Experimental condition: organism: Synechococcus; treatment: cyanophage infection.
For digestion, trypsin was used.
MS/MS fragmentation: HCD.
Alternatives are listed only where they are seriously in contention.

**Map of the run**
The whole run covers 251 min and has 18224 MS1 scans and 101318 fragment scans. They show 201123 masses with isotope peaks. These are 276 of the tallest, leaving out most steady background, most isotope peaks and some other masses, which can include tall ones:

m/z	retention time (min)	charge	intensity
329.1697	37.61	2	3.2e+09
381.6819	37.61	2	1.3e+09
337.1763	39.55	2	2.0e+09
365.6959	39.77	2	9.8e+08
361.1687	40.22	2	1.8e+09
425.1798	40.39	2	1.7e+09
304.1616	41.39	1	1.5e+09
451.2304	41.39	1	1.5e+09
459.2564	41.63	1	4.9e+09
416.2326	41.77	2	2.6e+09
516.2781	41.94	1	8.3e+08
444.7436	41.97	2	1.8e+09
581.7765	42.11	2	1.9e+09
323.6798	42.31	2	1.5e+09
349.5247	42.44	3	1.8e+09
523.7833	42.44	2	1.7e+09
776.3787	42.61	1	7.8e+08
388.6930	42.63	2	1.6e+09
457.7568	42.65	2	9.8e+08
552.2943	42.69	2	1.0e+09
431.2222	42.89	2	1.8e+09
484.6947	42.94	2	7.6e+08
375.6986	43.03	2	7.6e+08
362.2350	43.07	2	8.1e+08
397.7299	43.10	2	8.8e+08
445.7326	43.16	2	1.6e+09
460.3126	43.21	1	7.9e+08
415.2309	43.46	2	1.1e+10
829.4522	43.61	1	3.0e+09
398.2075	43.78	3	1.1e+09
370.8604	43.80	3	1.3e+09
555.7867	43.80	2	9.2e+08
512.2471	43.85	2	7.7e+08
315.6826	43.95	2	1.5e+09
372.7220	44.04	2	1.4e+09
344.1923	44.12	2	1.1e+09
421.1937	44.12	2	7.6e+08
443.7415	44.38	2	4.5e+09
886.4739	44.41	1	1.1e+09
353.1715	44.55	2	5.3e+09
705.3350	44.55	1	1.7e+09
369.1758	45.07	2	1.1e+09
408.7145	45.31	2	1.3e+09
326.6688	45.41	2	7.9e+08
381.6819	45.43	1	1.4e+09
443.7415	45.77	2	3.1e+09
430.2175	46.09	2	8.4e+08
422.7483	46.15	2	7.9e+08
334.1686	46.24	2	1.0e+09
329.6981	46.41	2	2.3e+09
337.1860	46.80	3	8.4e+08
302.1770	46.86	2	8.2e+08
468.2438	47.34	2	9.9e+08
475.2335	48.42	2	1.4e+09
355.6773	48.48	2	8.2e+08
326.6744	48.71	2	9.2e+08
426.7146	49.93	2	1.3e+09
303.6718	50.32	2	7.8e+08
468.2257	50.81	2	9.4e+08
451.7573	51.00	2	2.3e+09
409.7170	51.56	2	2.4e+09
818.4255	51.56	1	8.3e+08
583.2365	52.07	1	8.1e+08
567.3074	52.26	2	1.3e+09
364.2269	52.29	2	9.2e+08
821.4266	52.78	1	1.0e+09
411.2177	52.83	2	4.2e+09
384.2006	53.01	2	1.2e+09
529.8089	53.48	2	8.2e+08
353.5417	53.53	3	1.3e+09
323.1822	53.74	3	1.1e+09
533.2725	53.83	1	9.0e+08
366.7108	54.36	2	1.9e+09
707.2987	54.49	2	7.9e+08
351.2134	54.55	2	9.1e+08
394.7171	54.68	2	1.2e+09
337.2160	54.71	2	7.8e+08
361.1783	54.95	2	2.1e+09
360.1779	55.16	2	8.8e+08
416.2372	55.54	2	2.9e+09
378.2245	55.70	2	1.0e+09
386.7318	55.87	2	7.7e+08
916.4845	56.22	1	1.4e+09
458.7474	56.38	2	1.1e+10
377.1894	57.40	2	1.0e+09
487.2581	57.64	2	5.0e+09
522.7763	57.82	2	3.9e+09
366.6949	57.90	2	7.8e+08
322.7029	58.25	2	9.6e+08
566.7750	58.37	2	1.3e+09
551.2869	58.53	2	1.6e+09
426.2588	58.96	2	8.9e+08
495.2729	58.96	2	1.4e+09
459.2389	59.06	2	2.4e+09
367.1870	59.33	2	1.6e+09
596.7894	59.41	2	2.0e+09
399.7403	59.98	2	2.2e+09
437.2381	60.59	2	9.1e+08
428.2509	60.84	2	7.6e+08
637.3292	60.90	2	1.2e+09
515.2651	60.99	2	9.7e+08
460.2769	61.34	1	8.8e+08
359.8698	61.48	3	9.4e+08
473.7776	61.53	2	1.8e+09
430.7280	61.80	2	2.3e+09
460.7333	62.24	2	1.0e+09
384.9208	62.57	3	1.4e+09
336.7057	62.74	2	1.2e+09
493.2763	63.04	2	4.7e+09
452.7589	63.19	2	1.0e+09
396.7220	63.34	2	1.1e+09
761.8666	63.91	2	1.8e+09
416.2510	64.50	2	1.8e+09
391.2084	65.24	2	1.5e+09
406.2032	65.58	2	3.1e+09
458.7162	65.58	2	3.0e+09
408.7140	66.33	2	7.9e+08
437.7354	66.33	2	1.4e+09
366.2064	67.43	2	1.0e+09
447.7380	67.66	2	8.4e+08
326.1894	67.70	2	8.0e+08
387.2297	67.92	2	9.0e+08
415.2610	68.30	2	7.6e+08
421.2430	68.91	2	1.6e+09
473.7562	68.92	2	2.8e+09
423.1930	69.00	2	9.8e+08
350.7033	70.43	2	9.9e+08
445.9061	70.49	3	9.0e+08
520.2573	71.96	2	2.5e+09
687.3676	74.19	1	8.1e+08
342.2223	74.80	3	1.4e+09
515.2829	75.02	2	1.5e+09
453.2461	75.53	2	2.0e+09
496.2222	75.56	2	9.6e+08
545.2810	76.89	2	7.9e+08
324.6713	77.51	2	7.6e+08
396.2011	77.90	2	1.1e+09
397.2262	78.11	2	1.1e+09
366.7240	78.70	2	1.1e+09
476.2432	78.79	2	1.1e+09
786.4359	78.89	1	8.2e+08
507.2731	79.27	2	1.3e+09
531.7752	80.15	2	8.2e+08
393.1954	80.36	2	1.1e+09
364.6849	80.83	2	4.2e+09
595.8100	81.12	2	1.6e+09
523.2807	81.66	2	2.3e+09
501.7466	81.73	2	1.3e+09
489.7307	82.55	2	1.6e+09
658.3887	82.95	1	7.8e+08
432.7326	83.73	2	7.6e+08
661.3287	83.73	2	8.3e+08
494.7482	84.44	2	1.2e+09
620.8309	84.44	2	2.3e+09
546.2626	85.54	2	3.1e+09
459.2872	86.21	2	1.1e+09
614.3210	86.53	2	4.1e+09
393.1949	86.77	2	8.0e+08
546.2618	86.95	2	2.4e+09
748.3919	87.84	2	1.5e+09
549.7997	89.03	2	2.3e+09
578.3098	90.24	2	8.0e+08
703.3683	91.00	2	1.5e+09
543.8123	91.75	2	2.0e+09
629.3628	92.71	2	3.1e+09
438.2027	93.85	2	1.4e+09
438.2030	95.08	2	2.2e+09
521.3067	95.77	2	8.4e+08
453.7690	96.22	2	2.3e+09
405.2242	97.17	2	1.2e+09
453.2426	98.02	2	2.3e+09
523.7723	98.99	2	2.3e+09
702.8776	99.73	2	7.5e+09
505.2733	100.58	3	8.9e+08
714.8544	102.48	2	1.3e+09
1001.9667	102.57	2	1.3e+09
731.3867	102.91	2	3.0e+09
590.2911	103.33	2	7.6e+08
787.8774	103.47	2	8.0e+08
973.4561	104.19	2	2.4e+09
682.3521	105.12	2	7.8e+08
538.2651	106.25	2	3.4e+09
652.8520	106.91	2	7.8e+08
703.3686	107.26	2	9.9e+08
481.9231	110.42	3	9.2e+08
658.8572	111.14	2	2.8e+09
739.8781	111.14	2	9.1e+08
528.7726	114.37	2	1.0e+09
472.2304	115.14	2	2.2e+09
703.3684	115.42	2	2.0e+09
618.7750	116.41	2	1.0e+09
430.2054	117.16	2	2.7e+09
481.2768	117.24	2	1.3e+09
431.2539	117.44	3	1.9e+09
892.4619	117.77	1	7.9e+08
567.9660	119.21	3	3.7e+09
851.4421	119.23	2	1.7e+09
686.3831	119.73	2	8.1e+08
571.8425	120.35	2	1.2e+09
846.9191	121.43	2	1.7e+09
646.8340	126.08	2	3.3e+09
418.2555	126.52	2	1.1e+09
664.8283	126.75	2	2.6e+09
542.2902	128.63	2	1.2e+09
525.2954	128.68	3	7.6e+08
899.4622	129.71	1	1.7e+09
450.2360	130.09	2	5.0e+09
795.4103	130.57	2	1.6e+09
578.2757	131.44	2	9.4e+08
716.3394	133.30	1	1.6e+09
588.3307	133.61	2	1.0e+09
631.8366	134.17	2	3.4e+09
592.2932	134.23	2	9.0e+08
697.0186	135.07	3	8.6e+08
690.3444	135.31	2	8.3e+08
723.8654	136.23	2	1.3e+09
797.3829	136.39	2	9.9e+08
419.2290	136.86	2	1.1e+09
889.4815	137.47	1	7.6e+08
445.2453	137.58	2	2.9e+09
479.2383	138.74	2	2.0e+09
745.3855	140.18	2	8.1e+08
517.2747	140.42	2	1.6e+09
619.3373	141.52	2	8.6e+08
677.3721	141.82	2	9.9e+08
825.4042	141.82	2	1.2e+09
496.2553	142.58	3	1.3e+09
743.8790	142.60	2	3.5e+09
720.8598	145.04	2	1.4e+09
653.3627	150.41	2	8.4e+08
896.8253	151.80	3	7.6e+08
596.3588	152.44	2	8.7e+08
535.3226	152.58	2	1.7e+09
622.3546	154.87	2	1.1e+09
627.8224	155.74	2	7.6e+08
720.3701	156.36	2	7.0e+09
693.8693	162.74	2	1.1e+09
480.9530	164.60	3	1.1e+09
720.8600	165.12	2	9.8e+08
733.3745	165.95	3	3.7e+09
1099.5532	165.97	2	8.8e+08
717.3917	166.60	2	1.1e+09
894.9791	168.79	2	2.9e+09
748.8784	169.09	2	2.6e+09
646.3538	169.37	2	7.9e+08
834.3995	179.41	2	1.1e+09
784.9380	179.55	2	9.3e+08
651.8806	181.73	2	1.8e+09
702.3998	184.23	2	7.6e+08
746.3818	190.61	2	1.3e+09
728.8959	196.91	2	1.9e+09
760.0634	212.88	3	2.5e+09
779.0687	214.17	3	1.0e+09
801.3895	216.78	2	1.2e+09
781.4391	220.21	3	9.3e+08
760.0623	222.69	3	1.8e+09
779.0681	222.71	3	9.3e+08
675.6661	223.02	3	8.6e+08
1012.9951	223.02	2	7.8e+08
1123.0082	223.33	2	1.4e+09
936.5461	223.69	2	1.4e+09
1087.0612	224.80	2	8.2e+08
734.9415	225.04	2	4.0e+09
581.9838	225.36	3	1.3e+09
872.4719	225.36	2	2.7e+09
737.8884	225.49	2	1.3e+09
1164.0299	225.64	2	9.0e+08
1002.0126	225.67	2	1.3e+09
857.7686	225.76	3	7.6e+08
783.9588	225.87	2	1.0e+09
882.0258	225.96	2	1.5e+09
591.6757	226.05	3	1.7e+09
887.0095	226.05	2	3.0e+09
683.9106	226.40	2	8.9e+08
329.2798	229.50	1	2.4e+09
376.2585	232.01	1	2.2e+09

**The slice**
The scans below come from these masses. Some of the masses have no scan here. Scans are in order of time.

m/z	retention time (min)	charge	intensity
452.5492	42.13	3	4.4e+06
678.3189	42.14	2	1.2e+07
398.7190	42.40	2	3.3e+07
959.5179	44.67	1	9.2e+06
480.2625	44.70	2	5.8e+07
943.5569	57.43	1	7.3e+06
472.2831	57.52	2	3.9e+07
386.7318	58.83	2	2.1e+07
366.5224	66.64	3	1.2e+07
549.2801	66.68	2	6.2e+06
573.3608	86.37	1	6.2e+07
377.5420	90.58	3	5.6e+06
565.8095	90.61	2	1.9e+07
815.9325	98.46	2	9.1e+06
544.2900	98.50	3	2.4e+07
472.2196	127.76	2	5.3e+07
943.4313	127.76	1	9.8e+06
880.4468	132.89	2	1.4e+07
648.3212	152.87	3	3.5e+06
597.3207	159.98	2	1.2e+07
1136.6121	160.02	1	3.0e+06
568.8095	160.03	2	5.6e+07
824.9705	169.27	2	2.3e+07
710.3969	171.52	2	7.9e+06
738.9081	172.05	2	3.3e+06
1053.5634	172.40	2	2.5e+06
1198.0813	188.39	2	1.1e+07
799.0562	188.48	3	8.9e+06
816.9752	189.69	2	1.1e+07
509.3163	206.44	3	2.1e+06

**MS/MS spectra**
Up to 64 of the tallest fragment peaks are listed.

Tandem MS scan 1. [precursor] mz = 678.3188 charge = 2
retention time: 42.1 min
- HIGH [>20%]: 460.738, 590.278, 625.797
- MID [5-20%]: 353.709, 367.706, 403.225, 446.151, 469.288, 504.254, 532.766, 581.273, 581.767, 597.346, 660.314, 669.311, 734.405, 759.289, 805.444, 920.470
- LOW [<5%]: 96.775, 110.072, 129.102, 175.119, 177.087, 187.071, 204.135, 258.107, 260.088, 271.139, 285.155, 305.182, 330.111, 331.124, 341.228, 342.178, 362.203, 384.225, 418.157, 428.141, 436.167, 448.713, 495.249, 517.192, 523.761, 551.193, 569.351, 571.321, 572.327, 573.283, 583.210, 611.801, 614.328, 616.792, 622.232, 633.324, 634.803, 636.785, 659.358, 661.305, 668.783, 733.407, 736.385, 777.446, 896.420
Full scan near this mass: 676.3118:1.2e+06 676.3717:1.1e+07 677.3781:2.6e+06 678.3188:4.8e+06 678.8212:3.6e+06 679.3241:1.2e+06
Labelled peaks: y4 at 436.167; y5 at 551.193; y6 at 622.232; y7 at 759.289; b3 at 341.228; b4 at 469.288; b5 at 597.346; b6 at 734.405; b6^2+ at 367.706; b7 at 805.444; b7^2+ at 403.225; b8 at 920.470; b8^2+ at 460.738; b9^2+ at 504.254; b11^2+ at 625.797; y3-H2O at 331.124; y4-H2O at 418.157; b9-H2O^2+ at 495.249; b11-H2O^2+ at 616.792; a5 at 569.351; a7 at 777.446; parent-H2O^2+ at 669.311; internal-AD at 187.071; internal-DSEN at 446.151; imm. H at 110.072
Putative IDs:
1) RALQQHADSENS | firm, 99%

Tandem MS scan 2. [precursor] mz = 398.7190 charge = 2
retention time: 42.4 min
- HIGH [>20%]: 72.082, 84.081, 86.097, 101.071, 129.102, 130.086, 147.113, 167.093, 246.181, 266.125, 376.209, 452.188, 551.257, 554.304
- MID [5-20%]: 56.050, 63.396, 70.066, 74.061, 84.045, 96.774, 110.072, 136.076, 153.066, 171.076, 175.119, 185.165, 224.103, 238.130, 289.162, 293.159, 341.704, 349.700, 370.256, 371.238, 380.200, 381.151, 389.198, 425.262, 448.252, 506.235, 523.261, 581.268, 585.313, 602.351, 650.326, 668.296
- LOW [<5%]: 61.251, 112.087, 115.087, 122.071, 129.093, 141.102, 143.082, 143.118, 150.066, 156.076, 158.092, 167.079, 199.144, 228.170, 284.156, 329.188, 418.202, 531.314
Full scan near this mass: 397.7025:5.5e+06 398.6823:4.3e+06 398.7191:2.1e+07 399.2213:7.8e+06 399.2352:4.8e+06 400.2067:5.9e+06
Labelled peaks: y1 at 147.113; y2 at 246.181; y5 at 531.314; y6 at 602.351; b2 at 266.125; b3 at 381.151; b4 at 452.188; b5 at 551.257; b6 at 650.326; y1-H2O at 129.102; y1-NH3 at 130.086; y2-H2O at 228.170; a1 at 167.093; a2 at 238.130; a5 at 523.261; internal-VV at 199.144; imm. V at 72.082; imm. K-NH3 at 84.081; imm. H at 110.072
Putative IDs:
1) [Carbamidomethyl]-HADAVVK | tentative, 55%
2) H[Carbamidomethyl]ADAVVK | speculative, 35%
The fragments leave the site open.

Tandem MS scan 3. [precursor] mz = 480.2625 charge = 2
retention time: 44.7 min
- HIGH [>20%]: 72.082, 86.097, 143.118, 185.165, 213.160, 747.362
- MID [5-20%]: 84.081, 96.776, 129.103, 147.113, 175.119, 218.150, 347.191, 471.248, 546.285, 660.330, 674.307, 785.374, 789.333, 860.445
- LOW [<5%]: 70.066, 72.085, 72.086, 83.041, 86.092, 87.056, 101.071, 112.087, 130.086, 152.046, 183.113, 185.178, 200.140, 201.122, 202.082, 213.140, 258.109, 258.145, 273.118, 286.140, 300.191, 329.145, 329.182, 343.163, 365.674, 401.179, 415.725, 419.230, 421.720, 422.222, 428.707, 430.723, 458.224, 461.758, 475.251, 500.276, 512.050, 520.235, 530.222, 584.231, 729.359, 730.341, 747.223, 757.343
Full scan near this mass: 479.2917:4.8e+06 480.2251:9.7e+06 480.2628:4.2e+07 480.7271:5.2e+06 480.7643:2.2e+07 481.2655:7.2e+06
Labelled peaks: y1 at 147.113; y2 at 218.150; y3 at 347.191; y4 at 475.251; y5 at 546.285; y6 at 660.330; y7 at 747.362; y8 at 860.445; y8^2+ at 430.723; b2 at 213.160; b3 at 300.191; y1-H2O at 129.103; y1-NH3 at 130.086; y2-H2O at 200.140; y2-NH3 at 201.122; y3-H2O at 329.182; y4-NH3 at 458.224; y7-NH3 at 730.341; y7-NH3^2+ at 365.674; y8-H2O^2+ at 421.720; a2 at 185.165; internal-SN at 202.082; internal-QE at 258.109; internal-SNA at 273.118; internal-AQE at 329.145; internal-SNAQ at 401.179; imm. V at 72.082; imm. K-NH3 at 84.081; imm. L/I at 86.097; imm. N at 87.056; imm. Q at 101.071
Putative IDs:
1) VLSNAQEAK | firm, 99%

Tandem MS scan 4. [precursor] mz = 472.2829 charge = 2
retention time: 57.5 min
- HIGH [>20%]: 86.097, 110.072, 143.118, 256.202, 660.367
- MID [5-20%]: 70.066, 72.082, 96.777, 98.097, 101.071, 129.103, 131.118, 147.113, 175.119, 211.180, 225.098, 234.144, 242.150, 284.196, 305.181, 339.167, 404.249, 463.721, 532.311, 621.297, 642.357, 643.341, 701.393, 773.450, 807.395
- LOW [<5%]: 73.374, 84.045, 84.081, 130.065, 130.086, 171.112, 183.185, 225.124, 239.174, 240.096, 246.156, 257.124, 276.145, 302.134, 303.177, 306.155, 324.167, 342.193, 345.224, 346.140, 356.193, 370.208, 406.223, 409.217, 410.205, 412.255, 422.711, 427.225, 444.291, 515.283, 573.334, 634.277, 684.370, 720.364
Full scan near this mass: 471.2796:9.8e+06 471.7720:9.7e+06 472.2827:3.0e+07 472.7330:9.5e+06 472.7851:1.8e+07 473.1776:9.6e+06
Labelled peaks: y1 at 147.113; y2 at 234.144; y3 at 305.181; y4 at 404.249; y5 at 532.311; y6 at 660.367; y7 at 773.450; b1 at 171.112; b2 at 284.196; b3 at 412.255; y1-H2O at 129.103; y1-NH3 at 130.086; y5-NH3 at 515.283; y6-H2O at 642.357; y6-NH3 at 643.341; a1 at 143.118; a2 at 256.202; internal-IQ at 242.150; internal-QQ at 257.124; internal-QQV at 356.193; internal-IQQ at 370.208; imm. V at 72.082; imm. Q-NH3 at 84.045; imm. K-NH3 at 84.081; imm. L/I at 86.097; imm. Q at 101.071
Putative IDs:
1) [Carbamidomethyl]-LIQQVASK | good, 85%

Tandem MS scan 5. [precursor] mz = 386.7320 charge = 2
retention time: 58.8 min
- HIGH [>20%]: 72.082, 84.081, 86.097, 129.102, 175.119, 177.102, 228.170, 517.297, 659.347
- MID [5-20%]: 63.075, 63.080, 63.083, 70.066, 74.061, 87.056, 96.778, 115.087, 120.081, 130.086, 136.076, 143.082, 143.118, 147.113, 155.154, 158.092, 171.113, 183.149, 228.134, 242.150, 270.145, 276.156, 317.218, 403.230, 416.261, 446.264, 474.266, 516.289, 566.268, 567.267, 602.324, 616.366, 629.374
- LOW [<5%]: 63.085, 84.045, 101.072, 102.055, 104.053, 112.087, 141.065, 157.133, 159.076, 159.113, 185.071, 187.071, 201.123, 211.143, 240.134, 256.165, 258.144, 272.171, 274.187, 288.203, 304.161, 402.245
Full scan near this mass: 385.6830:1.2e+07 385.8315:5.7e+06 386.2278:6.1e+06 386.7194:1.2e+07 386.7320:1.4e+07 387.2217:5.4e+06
Labelled peaks: y1 at 147.113; y2 at 276.156; y4 at 446.264; y5 at 517.297; y6 at 616.366; b2 at 256.165; y1-NH3 at 130.086; y2-H2O at 258.144; a1 at 129.102; a2 at 228.170; internal-VA-CO at 143.118; internal-VA at 171.113; internal-VAG at 228.134; internal-AGL at 242.150; imm. V at 72.082; imm. E-H2O at 84.045; imm. K-NH3 at 84.081; imm. L/I at 86.097; imm. E at 102.055
Putative IDs:
1) [Carbamidomethyl]-VVAGLEK | fair, 75%

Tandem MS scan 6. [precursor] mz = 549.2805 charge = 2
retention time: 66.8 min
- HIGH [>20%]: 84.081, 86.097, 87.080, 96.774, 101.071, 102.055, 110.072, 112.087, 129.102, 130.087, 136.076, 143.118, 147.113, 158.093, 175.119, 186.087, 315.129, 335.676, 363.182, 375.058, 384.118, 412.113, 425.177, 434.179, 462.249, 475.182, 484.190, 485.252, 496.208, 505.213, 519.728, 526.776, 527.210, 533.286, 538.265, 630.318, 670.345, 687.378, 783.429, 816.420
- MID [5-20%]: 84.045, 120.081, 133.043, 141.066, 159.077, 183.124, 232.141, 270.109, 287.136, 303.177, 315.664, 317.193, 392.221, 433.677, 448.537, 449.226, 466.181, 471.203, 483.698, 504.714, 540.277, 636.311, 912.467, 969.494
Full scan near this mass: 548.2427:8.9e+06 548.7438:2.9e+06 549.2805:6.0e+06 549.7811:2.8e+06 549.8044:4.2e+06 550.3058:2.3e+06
Labelled peaks: y1 at 175.119; y2 at 232.141; y3 at 363.182; y4 at 462.249; y5 at 533.286; y6 at 670.345; y6^2+ at 335.676; y7 at 783.429; y7^2+ at 392.221; y8 at 912.467; y9 at 969.494; y9^2+ at 485.252; b2 at 186.087; b3 at 315.129; b6 at 636.311; a1 at 101.071; a2 at 158.093; a3 at 287.136; parent-H2O^2+ at 540.277; imm. E-H2O at 84.045; imm. L/I at 86.097; imm. E at 102.055; imm. H at 110.072; imm. R-NH3 at 112.087
Putative IDs:
1) [Carbamidomethyl]-AGEIHAVMGR | good, 90%

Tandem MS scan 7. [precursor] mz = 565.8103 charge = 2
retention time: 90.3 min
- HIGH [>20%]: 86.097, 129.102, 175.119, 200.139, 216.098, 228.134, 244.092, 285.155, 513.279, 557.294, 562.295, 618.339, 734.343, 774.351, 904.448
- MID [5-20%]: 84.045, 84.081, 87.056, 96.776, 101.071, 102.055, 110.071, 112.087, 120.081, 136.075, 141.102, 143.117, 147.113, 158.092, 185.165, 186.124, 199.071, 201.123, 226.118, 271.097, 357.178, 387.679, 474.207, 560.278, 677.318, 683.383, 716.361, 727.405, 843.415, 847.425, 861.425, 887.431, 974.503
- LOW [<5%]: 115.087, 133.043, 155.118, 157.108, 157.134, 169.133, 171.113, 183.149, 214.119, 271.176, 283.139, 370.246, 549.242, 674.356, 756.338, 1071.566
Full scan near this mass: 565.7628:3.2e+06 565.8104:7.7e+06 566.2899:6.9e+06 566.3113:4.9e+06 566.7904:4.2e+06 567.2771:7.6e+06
Labelled peaks: y1 at 175.119; y5 at 618.339; y7 at 861.425; y8 at 974.503; b4 at 513.279; b6 at 683.383; b7 at 843.415; y1-H2O at 157.108; y1-NH3 at 158.092; y2-NH3 at 271.176; parent-NH3^2+ at 557.294; internal-LQD at 357.178; imm. Q-NH3 at 84.045; imm. L/I at 86.097; imm. Q at 101.071; imm. R-NH3 at 112.087; imm. C(cam) at 133.043
Putative IDs:
1) RLQDIGC[Carbamidomethyl]LR | firm, 99%

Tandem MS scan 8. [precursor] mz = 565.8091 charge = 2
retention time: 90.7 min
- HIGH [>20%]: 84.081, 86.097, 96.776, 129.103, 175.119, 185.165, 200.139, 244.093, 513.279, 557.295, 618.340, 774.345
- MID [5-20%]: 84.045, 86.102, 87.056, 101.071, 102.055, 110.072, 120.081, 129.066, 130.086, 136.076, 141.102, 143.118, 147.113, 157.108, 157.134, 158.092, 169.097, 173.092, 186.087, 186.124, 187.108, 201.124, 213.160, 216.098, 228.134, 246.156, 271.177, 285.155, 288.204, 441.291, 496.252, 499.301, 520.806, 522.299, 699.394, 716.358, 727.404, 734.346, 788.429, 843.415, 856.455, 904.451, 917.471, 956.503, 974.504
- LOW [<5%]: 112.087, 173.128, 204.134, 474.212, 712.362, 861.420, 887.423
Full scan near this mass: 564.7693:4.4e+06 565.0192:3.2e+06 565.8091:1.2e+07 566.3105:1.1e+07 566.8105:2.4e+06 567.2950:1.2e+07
The same precursor as scan 7 and at about the same time. The peaks in common include that scan's b4, b7, y1, y5, y7 and y8.
Labelled peaks: y1 at 175.119; y2 at 288.204; y5 at 618.340; y7 at 861.420; y8 at 974.504; b4 at 513.279; b7 at 843.415; b8 at 956.503; y1-H2O at 157.108; y1-NH3 at 158.092; y2-NH3 at 271.177; b4-NH3 at 496.252; parent-NH3^2+ at 557.295; internal-QD-CO at 216.098; internal-QD at 244.093; imm. Q-NH3 at 84.045; imm. L/I at 86.097; imm. Q at 101.071; imm. R-NH3 at 112.087
Putative IDs:
1) RLQDIGC[Carbamidomethyl]LR | firm, 99%

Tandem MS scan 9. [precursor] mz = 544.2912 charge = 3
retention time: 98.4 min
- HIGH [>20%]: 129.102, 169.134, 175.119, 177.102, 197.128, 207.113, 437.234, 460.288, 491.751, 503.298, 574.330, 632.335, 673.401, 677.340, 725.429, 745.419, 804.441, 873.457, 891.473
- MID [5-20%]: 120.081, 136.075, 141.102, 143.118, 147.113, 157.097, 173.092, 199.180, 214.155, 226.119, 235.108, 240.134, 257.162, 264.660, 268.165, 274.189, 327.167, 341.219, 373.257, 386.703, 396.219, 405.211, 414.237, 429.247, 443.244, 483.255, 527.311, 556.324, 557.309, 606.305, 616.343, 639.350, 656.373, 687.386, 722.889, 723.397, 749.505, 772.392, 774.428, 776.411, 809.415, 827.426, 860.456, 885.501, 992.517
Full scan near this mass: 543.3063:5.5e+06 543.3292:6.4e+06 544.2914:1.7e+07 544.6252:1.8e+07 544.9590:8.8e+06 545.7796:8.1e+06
Labelled peaks: y1 at 175.119; y2 at 274.189; y3 at 373.257; y4 at 460.288; y5 at 574.330; y6 at 673.401; y7 at 804.441; y8 at 891.473; y9 at 992.517; b2 at 157.097; b4 at 414.237; b6 at 639.350; b8 at 827.426; y2-NH3 at 257.162; y5-H2O at 556.324; y5-NH3 at 557.309; y6-NH3 at 656.373; y8-H2O at 873.457; y8-H2O^2+ at 437.234; b3-NH3 at 268.165; b4-H2O at 396.219; b8-H2O at 809.415; b8-H2O^2+ at 405.211; a2 at 129.102; internal-PQ at 226.119; internal-PQT at 327.167; internal-KEPQ at 483.255
Putative IDs:
1) GVKEPQTSMVNSVVR | firm, 99%

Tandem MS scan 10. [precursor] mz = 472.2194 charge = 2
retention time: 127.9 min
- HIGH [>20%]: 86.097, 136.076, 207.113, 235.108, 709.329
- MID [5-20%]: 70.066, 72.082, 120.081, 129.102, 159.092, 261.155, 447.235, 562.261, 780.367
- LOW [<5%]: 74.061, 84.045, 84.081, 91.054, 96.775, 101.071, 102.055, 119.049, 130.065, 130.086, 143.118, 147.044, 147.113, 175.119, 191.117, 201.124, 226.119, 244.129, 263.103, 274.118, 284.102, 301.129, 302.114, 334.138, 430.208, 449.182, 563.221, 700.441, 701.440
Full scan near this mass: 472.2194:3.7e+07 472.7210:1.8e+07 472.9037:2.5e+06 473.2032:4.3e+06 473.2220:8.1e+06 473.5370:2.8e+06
Labelled peaks: y1 at 147.113; y2 at 261.155; y3 at 447.235; y4 at 562.261; y5 at 709.329; y6 at 780.367; b2 at 235.108; y1-H2O at 129.102; y1-NH3 at 130.086; y2-NH3 at 244.129; y3-NH3 at 430.208; a2 at 207.113; internal-FD at 263.103; internal-DW-CO at 274.118; internal-WN at 301.129; internal-DW at 302.114; internal-AFD at 334.138; internal-FDW at 449.182; internal-FDWN at 563.221; imm. K-NH3 at 84.081; imm. F at 120.081; imm. Y at 136.076; imm. W at 159.092
Putative IDs:
1) YAFDWNK | firm, 99%

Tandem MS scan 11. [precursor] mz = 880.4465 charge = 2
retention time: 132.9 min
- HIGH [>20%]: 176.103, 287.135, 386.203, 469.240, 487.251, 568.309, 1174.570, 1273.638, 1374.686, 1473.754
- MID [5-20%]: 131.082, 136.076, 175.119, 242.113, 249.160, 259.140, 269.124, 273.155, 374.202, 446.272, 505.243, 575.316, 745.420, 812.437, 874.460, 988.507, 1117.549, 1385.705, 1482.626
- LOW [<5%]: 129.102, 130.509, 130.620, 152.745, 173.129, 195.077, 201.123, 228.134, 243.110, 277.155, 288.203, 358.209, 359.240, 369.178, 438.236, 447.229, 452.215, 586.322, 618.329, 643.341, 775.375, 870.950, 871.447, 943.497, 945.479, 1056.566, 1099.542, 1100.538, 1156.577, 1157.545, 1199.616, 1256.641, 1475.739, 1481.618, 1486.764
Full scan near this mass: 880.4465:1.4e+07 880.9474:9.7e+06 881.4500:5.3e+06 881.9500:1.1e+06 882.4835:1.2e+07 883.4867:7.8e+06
Labelled peaks: y1 at 175.119; y2 at 288.203; y3 at 359.240; y4 at 446.272; y5 at 575.316; y7 at 745.420; y8 at 874.460; y9 at 988.507; y10 at 1117.549; y11 at 1174.570; y12 at 1273.638; y13 at 1374.686; y14 at 1473.754; b2 at 287.135; b3 at 386.203; b4 at 487.251; b5 at 586.322; b6 at 643.341; y10-H2O at 1099.542; y11-NH3 at 1157.545; b2-H2O at 269.124; b3-NH3 at 369.178; b4-H2O at 469.240; b5-H2O at 568.309; a1 at 131.082; a2 at 259.140; a3 at 358.209; parent-H2O^2+ at 871.447; internal-VT-CO at 173.129; internal-VT at 201.123; internal-QV at 228.134
Putative IDs:
1) [Carbamidomethyl]-TQVTVGENEGIESALR | fair, 70%

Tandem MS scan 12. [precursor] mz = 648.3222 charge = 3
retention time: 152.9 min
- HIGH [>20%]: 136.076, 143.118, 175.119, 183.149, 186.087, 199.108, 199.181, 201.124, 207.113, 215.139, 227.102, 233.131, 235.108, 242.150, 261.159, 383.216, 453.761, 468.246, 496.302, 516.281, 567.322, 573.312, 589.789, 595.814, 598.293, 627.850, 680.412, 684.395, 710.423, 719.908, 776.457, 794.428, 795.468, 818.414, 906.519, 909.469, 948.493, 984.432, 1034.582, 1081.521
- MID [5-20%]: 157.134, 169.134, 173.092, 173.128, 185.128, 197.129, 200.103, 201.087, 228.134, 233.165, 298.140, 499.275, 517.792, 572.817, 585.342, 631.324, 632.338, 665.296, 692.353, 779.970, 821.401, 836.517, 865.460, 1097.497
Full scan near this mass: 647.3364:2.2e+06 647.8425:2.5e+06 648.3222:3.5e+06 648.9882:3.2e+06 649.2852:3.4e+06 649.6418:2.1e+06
Labelled peaks: y1 at 175.119; y6 at 692.353; y7 at 821.401; y9 at 1081.521; y10^2+ at 589.789; b5 at 665.296; b2-CH4SO at 197.129; a2 at 233.131; imm. Y at 136.076
Putative IDs:
1) M[Oxidation]LEQFVPPYESTVTER via the M+1 peak | tentative, 45%

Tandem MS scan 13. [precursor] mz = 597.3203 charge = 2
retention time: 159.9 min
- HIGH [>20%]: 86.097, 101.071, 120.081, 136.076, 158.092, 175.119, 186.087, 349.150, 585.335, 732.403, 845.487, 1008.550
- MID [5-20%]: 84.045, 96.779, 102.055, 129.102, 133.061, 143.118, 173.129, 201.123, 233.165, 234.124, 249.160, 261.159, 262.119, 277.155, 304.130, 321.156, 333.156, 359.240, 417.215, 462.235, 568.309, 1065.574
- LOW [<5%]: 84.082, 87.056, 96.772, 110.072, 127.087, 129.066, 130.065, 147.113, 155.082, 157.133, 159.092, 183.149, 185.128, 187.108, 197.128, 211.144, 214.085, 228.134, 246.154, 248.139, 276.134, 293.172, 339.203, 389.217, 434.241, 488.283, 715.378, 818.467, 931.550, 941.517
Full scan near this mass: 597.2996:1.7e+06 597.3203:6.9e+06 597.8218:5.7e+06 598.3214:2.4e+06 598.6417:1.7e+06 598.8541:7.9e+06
Labelled peaks: y1 at 175.119; y2 at 246.154; y3 at 359.240; y4 at 488.283; y5 at 585.335; y5^2+ at 293.172; y6 at 732.403; y7 at 845.487; y8 at 1008.550; y9 at 1065.574; b1 at 129.066; b2 at 186.087; b3 at 349.150; b4 at 462.235; y5-NH3 at 568.309; y6-NH3 at 715.378; a1 at 101.071; a2 at 158.092; a3 at 321.156; a4 at 434.241; internal-IA-CO at 157.133; internal-IA at 185.128; internal-LF-CO at 233.165; internal-YL-CO at 249.160; internal-LF at 261.159; internal-YL at 277.155; imm. E-H2O at 84.045; imm. L/I at 86.097; imm. E at 102.055; imm. F at 120.081; imm. Y at 136.076
Putative IDs:
1) [Carbamidomethyl]-AGYLFPEIAR | good, 90%

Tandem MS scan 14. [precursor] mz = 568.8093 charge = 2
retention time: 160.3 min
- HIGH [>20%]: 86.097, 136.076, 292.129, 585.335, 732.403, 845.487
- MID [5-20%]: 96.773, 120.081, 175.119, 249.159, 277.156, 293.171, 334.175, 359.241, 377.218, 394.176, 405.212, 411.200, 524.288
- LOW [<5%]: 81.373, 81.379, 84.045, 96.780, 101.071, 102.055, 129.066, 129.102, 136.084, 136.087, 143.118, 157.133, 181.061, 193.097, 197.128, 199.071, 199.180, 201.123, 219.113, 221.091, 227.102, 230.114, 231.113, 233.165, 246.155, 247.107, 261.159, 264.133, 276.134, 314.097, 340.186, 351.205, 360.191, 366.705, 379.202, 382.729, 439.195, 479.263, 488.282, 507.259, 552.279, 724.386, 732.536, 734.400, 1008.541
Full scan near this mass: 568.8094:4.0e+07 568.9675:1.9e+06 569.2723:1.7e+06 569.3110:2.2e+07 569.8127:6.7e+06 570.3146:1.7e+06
Relative to scan 13, this peptide measures about 57.02 Da lighter. Recurring here: that scan's y2, y3, y4, y5, y5^2+, y6, y7 and y8. Moved by the same mass: that scan's b2 to 129.066, b3 to 292.129, b4 to 405.212.
Labelled peaks: y1 at 175.119; y2 at 246.155; y3 at 359.241; y4 at 488.282; y5 at 585.335; y5^2+ at 293.171; y6 at 732.403; y6^2+ at 366.705; y7 at 845.487; y8 at 1008.541; b2 at 129.066; b3 at 292.129; b4 at 405.212; b5 at 552.279; y9-H2O^2+ at 524.288; a2 at 101.071; a3 at 264.133; a4 at 377.218; internal-GY-CO at 193.097; internal-GY at 221.091; internal-PE at 227.102; internal-LF-CO at 233.165; internal-YL-CO at 249.159; internal-LF at 261.159; internal-YL at 277.156; internal-GYL at 334.175; internal-PEI at 340.186; imm. E-H2O at 84.045; imm. L/I at 86.097; imm. E at 102.055; imm. F at 120.081; imm. Y at 136.076
Putative IDs:
1) AGYLFPEIAR | firm, 99%

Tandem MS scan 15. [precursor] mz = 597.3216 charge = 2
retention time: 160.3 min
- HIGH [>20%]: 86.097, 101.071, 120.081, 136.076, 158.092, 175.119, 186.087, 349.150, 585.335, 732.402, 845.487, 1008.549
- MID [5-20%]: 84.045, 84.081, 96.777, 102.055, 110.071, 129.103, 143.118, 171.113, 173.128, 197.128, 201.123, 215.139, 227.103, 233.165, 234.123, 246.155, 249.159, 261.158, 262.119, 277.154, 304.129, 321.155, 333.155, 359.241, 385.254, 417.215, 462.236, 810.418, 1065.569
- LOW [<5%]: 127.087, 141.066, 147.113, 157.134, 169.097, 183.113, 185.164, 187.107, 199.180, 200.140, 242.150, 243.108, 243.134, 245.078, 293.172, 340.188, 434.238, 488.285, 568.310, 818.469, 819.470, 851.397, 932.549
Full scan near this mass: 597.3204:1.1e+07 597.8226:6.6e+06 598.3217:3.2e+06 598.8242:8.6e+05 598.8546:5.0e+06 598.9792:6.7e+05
Same precursor as scan 13 and at about the same time. Shared peaks include that scan's y3, y4, y5, y5^2+, y6, y7, y8 and y9.
Labelled peaks: y1 at 175.119; y2 at 246.155; y3 at 359.241; y4 at 488.285; y5 at 585.335; y5^2+ at 293.172; y6 at 732.402; y7 at 845.487; y8 at 1008.549; y9 at 1065.569; b2 at 186.087; b3 at 349.150; b4 at 462.236; y5-NH3 at 568.310; a1 at 101.071; a2 at 158.092; a3 at 321.155; a4 at 434.238; internal-EI-CO at 215.139; internal-PE at 227.103; internal-LF-CO at 233.165; internal-EI at 243.134; internal-YL-CO at 249.159; internal-LF at 261.158; internal-YL at 277.154; internal-PEI at 340.188; imm. E-H2O at 84.045; imm. L/I at 86.097; imm. E at 102.055; imm. F at 120.081; imm. Y at 136.076
Putative IDs:
1) [Carbamidomethyl]-AGYLFPEIAR | good, 85%

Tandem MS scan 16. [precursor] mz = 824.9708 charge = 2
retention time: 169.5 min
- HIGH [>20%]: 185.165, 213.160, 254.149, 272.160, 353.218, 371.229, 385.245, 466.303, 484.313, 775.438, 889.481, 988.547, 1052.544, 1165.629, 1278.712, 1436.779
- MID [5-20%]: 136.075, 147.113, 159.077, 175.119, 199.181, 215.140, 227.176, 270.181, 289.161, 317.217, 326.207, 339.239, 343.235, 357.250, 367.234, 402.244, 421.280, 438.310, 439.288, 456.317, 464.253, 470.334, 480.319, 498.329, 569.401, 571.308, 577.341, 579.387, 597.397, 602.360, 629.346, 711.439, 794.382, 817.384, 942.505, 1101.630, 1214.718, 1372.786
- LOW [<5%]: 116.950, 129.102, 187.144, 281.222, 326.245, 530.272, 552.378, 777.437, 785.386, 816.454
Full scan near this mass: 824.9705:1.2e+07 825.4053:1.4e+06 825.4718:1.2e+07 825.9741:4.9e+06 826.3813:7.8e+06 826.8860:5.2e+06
Labelled peaks: y1 at 147.113; y3 at 317.217; y4 at 464.253; y5 at 577.341; y7 at 775.438; y8 at 889.481; y9 at 1052.544; y10 at 1165.629; y11 at 1278.712; y13 at 1436.779; b2 at 213.160; b3 at 270.181; b4 at 371.229; b5 at 484.313; b6 at 597.397; y1-H2O at 129.102; y7-CH4SO at 711.439; y9-CH4SO at 988.547; y10-CH4SO at 1101.630; y11-CH4SO at 1214.718; y13-CH4SO at 1372.786; b4-H2O at 353.218; b5-H2O at 466.303; b6-H2O at 579.387; a2 at 185.165; a4 at 343.235; a5 at 456.317; a6 at 569.401; parent-NH3^2+ at 816.454; internal-GT at 159.077; internal-TL-CO at 187.144; internal-LI-CO at 199.181; internal-TL at 215.140; internal-LI at 227.176; internal-LGT-H2O at 254.149; internal-LGT at 272.160; internal-LGTL at 385.245; imm. Y at 136.075
Putative IDs:
1) VLGTLIYNPTLM[Oxidation]AVK | firm, 99%

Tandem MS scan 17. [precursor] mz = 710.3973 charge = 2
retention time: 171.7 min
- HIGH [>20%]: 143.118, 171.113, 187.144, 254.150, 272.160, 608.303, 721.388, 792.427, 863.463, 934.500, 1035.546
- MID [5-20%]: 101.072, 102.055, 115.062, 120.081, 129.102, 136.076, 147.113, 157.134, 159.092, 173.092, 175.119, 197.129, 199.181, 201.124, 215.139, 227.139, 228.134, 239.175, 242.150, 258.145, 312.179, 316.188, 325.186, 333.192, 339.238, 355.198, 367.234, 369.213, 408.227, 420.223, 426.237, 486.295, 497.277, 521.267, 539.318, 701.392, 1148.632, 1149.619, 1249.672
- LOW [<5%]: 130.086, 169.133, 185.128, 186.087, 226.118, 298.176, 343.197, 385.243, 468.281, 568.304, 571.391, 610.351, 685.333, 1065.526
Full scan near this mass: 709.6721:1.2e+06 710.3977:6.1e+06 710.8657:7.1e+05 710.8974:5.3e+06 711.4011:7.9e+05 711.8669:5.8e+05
Labelled peaks: y1 at 147.113; y2 at 333.192; y3 at 420.223; y4 at 521.267; y5 at 608.303; y6 at 721.388; y7 at 792.427; y8 at 863.463; y9 at 934.500; y10 at 1035.546; y11 at 1148.632; y12 at 1249.672; b2 at 171.113; b3 at 272.160; b4 at 385.243; b5 at 486.295; y1-H2O at 129.102; y1-NH3 at 130.086; b3-H2O at 254.150; b4-H2O at 367.234; b5-H2O at 468.281; b6-H2O at 539.318; b7-H2O at 610.351; a2 at 143.118; parent-H2O^2+ at 701.392; internal-AI-CO at 157.134; internal-TA at 173.092; internal-AI at 185.128; internal-IT-CO at 187.144; internal-IT-H2O at 197.129; internal-IS at 201.124; internal-IT at 215.139; internal-TIT-H2O at 298.176; internal-TIT at 316.188; internal-AAIS at 343.197; imm. W at 159.092
Putative IDs:
1) GITITAAAISTSWK | firm, 99%

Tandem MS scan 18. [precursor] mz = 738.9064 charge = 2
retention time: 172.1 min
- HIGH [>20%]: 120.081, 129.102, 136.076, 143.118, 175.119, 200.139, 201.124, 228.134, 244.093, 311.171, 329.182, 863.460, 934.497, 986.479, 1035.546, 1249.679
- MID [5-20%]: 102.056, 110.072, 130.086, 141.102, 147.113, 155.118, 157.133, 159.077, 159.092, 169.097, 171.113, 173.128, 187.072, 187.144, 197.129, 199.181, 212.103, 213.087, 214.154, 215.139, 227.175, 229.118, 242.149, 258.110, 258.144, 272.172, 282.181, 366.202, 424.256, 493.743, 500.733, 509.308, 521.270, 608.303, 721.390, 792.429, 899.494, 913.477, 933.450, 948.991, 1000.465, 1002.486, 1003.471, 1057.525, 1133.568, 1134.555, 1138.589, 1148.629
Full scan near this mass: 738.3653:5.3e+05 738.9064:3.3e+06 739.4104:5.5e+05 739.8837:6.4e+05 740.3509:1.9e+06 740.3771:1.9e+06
Compared with scan 17, the neutral mass is about 57.02 Da heavier. The peaks in common include scan 17's y5, y6, y7, y8, y9, y10, y11 and y12. Shifted by that mass: scan 17's b2 to 228.134, b3 to 329.182.
Labelled peaks: y1 at 147.113; y4 at 521.270; y5 at 608.303; y6 at 721.390; y7 at 792.429; y8 at 863.460; y9 at 934.497; y10 at 1035.546; y11 at 1148.629; y12 at 1249.679; b2 at 228.134; b3 at 329.182; y1-H2O at 129.102; y1-NH3 at 130.086; b3-H2O at 311.171; b4-H2O at 424.256; a2 at 200.139; internal-IS-CO at 173.128; internal-IT-CO at 187.144; internal-IT-H2O at 197.129; internal-IS at 201.124; internal-IT at 215.139; imm. W at 159.092
Putative IDs:
1) [Carbamidomethyl]-GITITAAAISTSWK | fair, 65%

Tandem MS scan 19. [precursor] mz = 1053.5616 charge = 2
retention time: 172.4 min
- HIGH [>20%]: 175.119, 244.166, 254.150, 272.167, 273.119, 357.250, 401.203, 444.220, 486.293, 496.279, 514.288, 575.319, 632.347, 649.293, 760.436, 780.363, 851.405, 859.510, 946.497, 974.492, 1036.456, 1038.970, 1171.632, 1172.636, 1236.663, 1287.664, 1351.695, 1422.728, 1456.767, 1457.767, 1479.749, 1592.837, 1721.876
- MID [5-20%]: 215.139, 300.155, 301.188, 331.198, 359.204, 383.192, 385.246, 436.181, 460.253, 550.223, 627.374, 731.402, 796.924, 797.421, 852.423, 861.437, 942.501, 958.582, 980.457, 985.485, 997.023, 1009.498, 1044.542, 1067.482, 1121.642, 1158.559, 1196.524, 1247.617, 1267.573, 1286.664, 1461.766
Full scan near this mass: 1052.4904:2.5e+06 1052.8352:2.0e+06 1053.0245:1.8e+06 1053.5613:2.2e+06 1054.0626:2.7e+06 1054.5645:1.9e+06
Labelled peaks: y2 at 244.166; y3 at 331.198; y5 at 575.319; y6 at 760.436; y7 at 859.510; y8 at 958.582; y9 at 1121.642; y10 at 1236.663; y11 at 1351.695; y12 at 1422.728; y13 at 1479.749; y14 at 1592.837; y14^2+ at 796.924; y15 at 1721.876; y15^2+ at 861.437; y17^2+ at 946.497; y18^2+ at 997.023; b2 at 215.139; b4 at 385.246; b5 at 514.288; b6 at 627.374; b10 at 985.485; b12 at 1247.617; y4-H2O at 460.253; b3-H2O at 254.150; b5-H2O at 496.279; a4 at 357.250; a5 at 486.293; internal-GLE at 300.155; internal-TGLE at 401.203; y14^2+ iso1 at 797.421
Putative IDs:
1) ITGLELGADDYVVK[Carbamidomethyl]PFSPK | fair, 75%

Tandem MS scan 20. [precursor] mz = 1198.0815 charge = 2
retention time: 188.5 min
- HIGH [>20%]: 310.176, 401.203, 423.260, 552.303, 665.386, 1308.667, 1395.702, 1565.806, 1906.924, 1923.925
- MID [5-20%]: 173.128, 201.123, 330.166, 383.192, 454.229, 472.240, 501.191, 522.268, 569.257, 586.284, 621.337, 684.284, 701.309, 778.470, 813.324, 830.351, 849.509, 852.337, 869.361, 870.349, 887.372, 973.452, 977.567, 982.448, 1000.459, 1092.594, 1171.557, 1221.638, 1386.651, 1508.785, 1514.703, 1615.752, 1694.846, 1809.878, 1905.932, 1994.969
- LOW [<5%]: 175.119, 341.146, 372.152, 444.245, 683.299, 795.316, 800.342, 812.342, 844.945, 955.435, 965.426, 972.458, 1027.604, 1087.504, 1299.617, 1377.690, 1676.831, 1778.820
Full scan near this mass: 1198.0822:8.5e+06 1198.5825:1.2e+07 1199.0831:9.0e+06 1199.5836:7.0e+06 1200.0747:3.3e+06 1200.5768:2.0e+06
Labelled peaks: y2 at 310.176; y3 at 423.260; y4 at 552.303; y5 at 665.386; y6 at 778.470; y7 at 849.509; y8 at 977.567; y9 at 1092.594; y10 at 1221.638; y11 at 1308.667; y12 at 1395.702; y13 at 1508.785; y14 at 1565.806; y15 at 1694.846; y16 at 1809.878; y17 at 1923.925; y18 at 1994.969; b2 at 201.123; b3 at 330.166; b4 at 401.203; b5 at 472.240; b6 at 586.284; b7 at 701.309; b8 at 830.351; b9 at 887.372; b10 at 1000.459; y12-H2O at 1377.690; y15-H2O at 1676.831; b4-H2O at 383.192; b5-H2O at 454.229; b6-NH3 at 569.257; b7-H2O at 683.299; b7-NH3 at 684.284; b8-H2O at 812.342; b8-NH3 at 813.324; b9-H2O at 869.361; b9-NH3 at 870.349; b10-H2O at 982.448; a2 at 173.128; a5 at 444.245; a10 at 972.458; internal-AAND at 372.152
Putative IDs:
1) SIEAANDEGISSEDQALLELYK | firm, 99%

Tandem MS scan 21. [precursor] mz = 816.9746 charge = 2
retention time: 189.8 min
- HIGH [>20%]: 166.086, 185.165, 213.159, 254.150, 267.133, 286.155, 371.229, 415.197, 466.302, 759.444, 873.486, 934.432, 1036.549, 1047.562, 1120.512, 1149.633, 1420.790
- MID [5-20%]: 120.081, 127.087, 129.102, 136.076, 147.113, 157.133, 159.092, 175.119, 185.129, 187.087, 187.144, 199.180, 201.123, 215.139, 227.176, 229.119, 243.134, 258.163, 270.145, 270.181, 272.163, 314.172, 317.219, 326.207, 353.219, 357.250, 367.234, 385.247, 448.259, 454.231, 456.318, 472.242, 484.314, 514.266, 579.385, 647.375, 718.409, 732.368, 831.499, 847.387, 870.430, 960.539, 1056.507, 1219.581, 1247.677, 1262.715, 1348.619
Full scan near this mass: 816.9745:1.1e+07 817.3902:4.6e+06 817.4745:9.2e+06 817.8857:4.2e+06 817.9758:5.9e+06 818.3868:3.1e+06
Relative to scan 16, this peptide measures about 15.99 Da lighter. Shared peaks include scan 16's b2, b3, b4, b5, y1 and y3. Shifted by that mass: that scan's y4 to 448.259, y7 to 759.444, y8 to 873.486, y9 to 1036.549, y10 to 1149.633.
Labelled peaks: y1 at 147.113; y3 at 317.219; y4 at 448.259; y7 at 759.444; y8 at 873.486; y9 at 1036.549; y10 at 1149.633; y11 at 1262.715; y13 at 1420.790; b2 at 213.159; b3 at 270.181; b4 at 371.229; b5 at 484.314; y1-H2O at 129.102; b4-H2O at 353.219; b5-H2O at 466.302; b6-H2O at 579.385; a2 at 185.165; a5 at 456.318; internal-TL-CO at 187.144; internal-LI-CO at 199.180; internal-TL at 215.139; internal-LI at 227.176; internal-LGT-H2O at 254.150; internal-LGT at 272.163; internal-LGTL at 385.247; imm. Y at 136.076
Putative IDs:
1) VLGTLIYNPTLMAVK | firm, 99%
Apparently also in the isolation window: VWEVWSDLEAM[Oxidation]PR/2 at m/z 817.38, with y1 at 175.119; b2 at 286.155; b3 at 415.197; b4 at 514.266; y6 at 732.368; y8 at 934.432; y9 at 1120.512; y10 at 1219.581; y11 at 1348.619

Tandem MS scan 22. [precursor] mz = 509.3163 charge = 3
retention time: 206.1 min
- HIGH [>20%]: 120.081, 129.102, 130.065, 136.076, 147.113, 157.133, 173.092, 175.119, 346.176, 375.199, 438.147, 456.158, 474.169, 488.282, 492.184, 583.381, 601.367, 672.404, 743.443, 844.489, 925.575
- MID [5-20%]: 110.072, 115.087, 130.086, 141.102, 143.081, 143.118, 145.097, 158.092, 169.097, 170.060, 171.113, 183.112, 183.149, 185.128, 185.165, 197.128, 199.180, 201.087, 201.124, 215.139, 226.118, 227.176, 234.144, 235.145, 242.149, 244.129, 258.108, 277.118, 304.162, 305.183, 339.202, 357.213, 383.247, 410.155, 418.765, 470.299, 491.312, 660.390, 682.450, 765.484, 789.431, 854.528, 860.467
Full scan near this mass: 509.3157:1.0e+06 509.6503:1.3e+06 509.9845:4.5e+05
Labelled peaks: y1 at 175.119; y2 at 304.162; y3 at 375.199; y4 at 488.282; y5 at 601.367; y6 at 672.404; y7 at 743.443; y8 at 844.489; b2 at 244.129; b3 at 357.213; b4 at 470.299; b5 at 583.381; b6 at 682.450; b8 at 854.528; b9 at 925.575; y1-NH3 at 158.092; b2-H2O at 226.118; b3-H2O at 339.202; b7-H2O at 765.484; b7-H2O^2+ at 383.247; b8-H2O^2+ at 418.765; internal-AA-CO at 115.087; internal-AA at 143.081; internal-TA-CO at 145.097; internal-AL-CO at 157.133; internal-TA at 173.092; internal-VT-H2O at 183.112; internal-AL at 185.128; internal-LL-CO at 199.180; internal-AE at 201.087; internal-VT at 201.124; internal-LL at 227.176
Putative IDs:
1) DKLLLVTAALLAER | fair, 70%
2) DKLLIVTAALLAER | speculative, 30%
Mass alone cannot separate the I and L versions.

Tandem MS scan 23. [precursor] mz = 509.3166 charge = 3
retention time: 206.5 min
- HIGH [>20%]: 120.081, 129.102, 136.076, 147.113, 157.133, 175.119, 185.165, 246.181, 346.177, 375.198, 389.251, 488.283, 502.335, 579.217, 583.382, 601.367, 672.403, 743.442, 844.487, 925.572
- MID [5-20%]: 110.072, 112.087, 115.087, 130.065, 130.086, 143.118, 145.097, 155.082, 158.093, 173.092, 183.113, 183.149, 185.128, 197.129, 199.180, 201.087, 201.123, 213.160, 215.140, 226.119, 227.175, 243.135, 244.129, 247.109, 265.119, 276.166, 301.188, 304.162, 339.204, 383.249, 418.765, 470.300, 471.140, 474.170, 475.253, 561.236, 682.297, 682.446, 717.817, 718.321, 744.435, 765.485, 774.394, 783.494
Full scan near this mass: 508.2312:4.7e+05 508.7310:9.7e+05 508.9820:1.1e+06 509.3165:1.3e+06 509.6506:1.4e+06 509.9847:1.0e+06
Labelled peaks: y1 at 175.119; y2 at 304.162; y3 at 375.198; y4 at 488.283; y5 at 601.367; y5^2+ at 301.188; y6 at 672.403; y7 at 743.442; y8 at 844.487; b2 at 244.129; b4 at 470.300; b5 at 583.382; b6 at 682.446; b7 at 783.494; b9 at 925.572; y1-NH3 at 158.093; b2-H2O at 226.119; b3-H2O at 339.204; b7-H2O at 765.485; b7-H2O^2+ at 383.249; b8-H2O^2+ at 418.765; internal-TA-CO at 145.097; internal-TA-H2O at 155.082; internal-AL-CO at 157.133; internal-TA at 173.092; internal-VT-H2O at 183.113; internal-AL at 185.128; internal-LV-CO at 185.165; internal-LL-CO at 199.180; internal-AE at 201.087; internal-VT at 201.123; internal-LV at 213.160; internal-LL at 227.175; imm. R-NH3 at 112.087
Putative IDs:
1) DKLLLVTAALLAER | fair, 70%
2) DKLLIVTAALLAER | speculative, 30%
Mass alone cannot separate the I and L versions.

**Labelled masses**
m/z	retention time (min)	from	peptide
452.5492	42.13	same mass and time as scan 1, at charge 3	RALQQHADSENS
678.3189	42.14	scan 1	RALQQHADSENS
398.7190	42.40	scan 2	[Carbamidomethyl]-HADAVVK (site uncertain)
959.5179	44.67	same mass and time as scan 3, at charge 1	VLSNAQEAK
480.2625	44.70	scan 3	VLSNAQEAK
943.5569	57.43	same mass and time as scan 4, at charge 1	[Carbamidomethyl]-LIQQVASK
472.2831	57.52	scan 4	[Carbamidomethyl]-LIQQVASK
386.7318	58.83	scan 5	[Carbamidomethyl]-VVAGLEK (uncertain)
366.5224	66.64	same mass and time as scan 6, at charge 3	[Carbamidomethyl]-AGEIHAVMGR
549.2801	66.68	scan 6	[Carbamidomethyl]-AGEIHAVMGR
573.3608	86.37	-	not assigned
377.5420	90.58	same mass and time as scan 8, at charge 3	RLQDIGC[Carbamidomethyl]LR
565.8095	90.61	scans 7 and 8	RLQDIGC[Carbamidomethyl]LR
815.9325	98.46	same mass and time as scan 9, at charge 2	GVKEPQTSMVNSVVR
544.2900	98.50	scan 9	GVKEPQTSMVNSVVR
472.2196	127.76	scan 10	YAFDWNK
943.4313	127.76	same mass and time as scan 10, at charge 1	YAFDWNK
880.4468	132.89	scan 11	[Carbamidomethyl]-TQVTVGENEGIESALR (uncertain)
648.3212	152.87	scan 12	M[Oxidation]LEQFVPPYESTVTER via the M+1 peak (only a guess)
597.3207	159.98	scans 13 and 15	[Carbamidomethyl]-AGYLFPEIAR
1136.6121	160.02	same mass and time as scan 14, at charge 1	AGYLFPEIAR
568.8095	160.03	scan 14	AGYLFPEIAR
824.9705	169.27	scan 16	VLGTLIYNPTLM[Oxidation]AVK
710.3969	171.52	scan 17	GITITAAAISTSWK
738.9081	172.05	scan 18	[Carbamidomethyl]-GITITAAAISTSWK (uncertain)
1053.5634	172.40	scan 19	ITGLELGADDYVVK[Carbamidomethyl]PFSPK (uncertain)
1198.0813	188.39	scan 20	SIEAANDEGISSEDQALLELYK
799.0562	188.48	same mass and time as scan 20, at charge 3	SIEAANDEGISSEDQALLELYK
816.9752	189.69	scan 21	VLGTLIYNPTLMAVK
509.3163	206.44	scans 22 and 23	DKLLLVTAALLAER (I or L uncertain)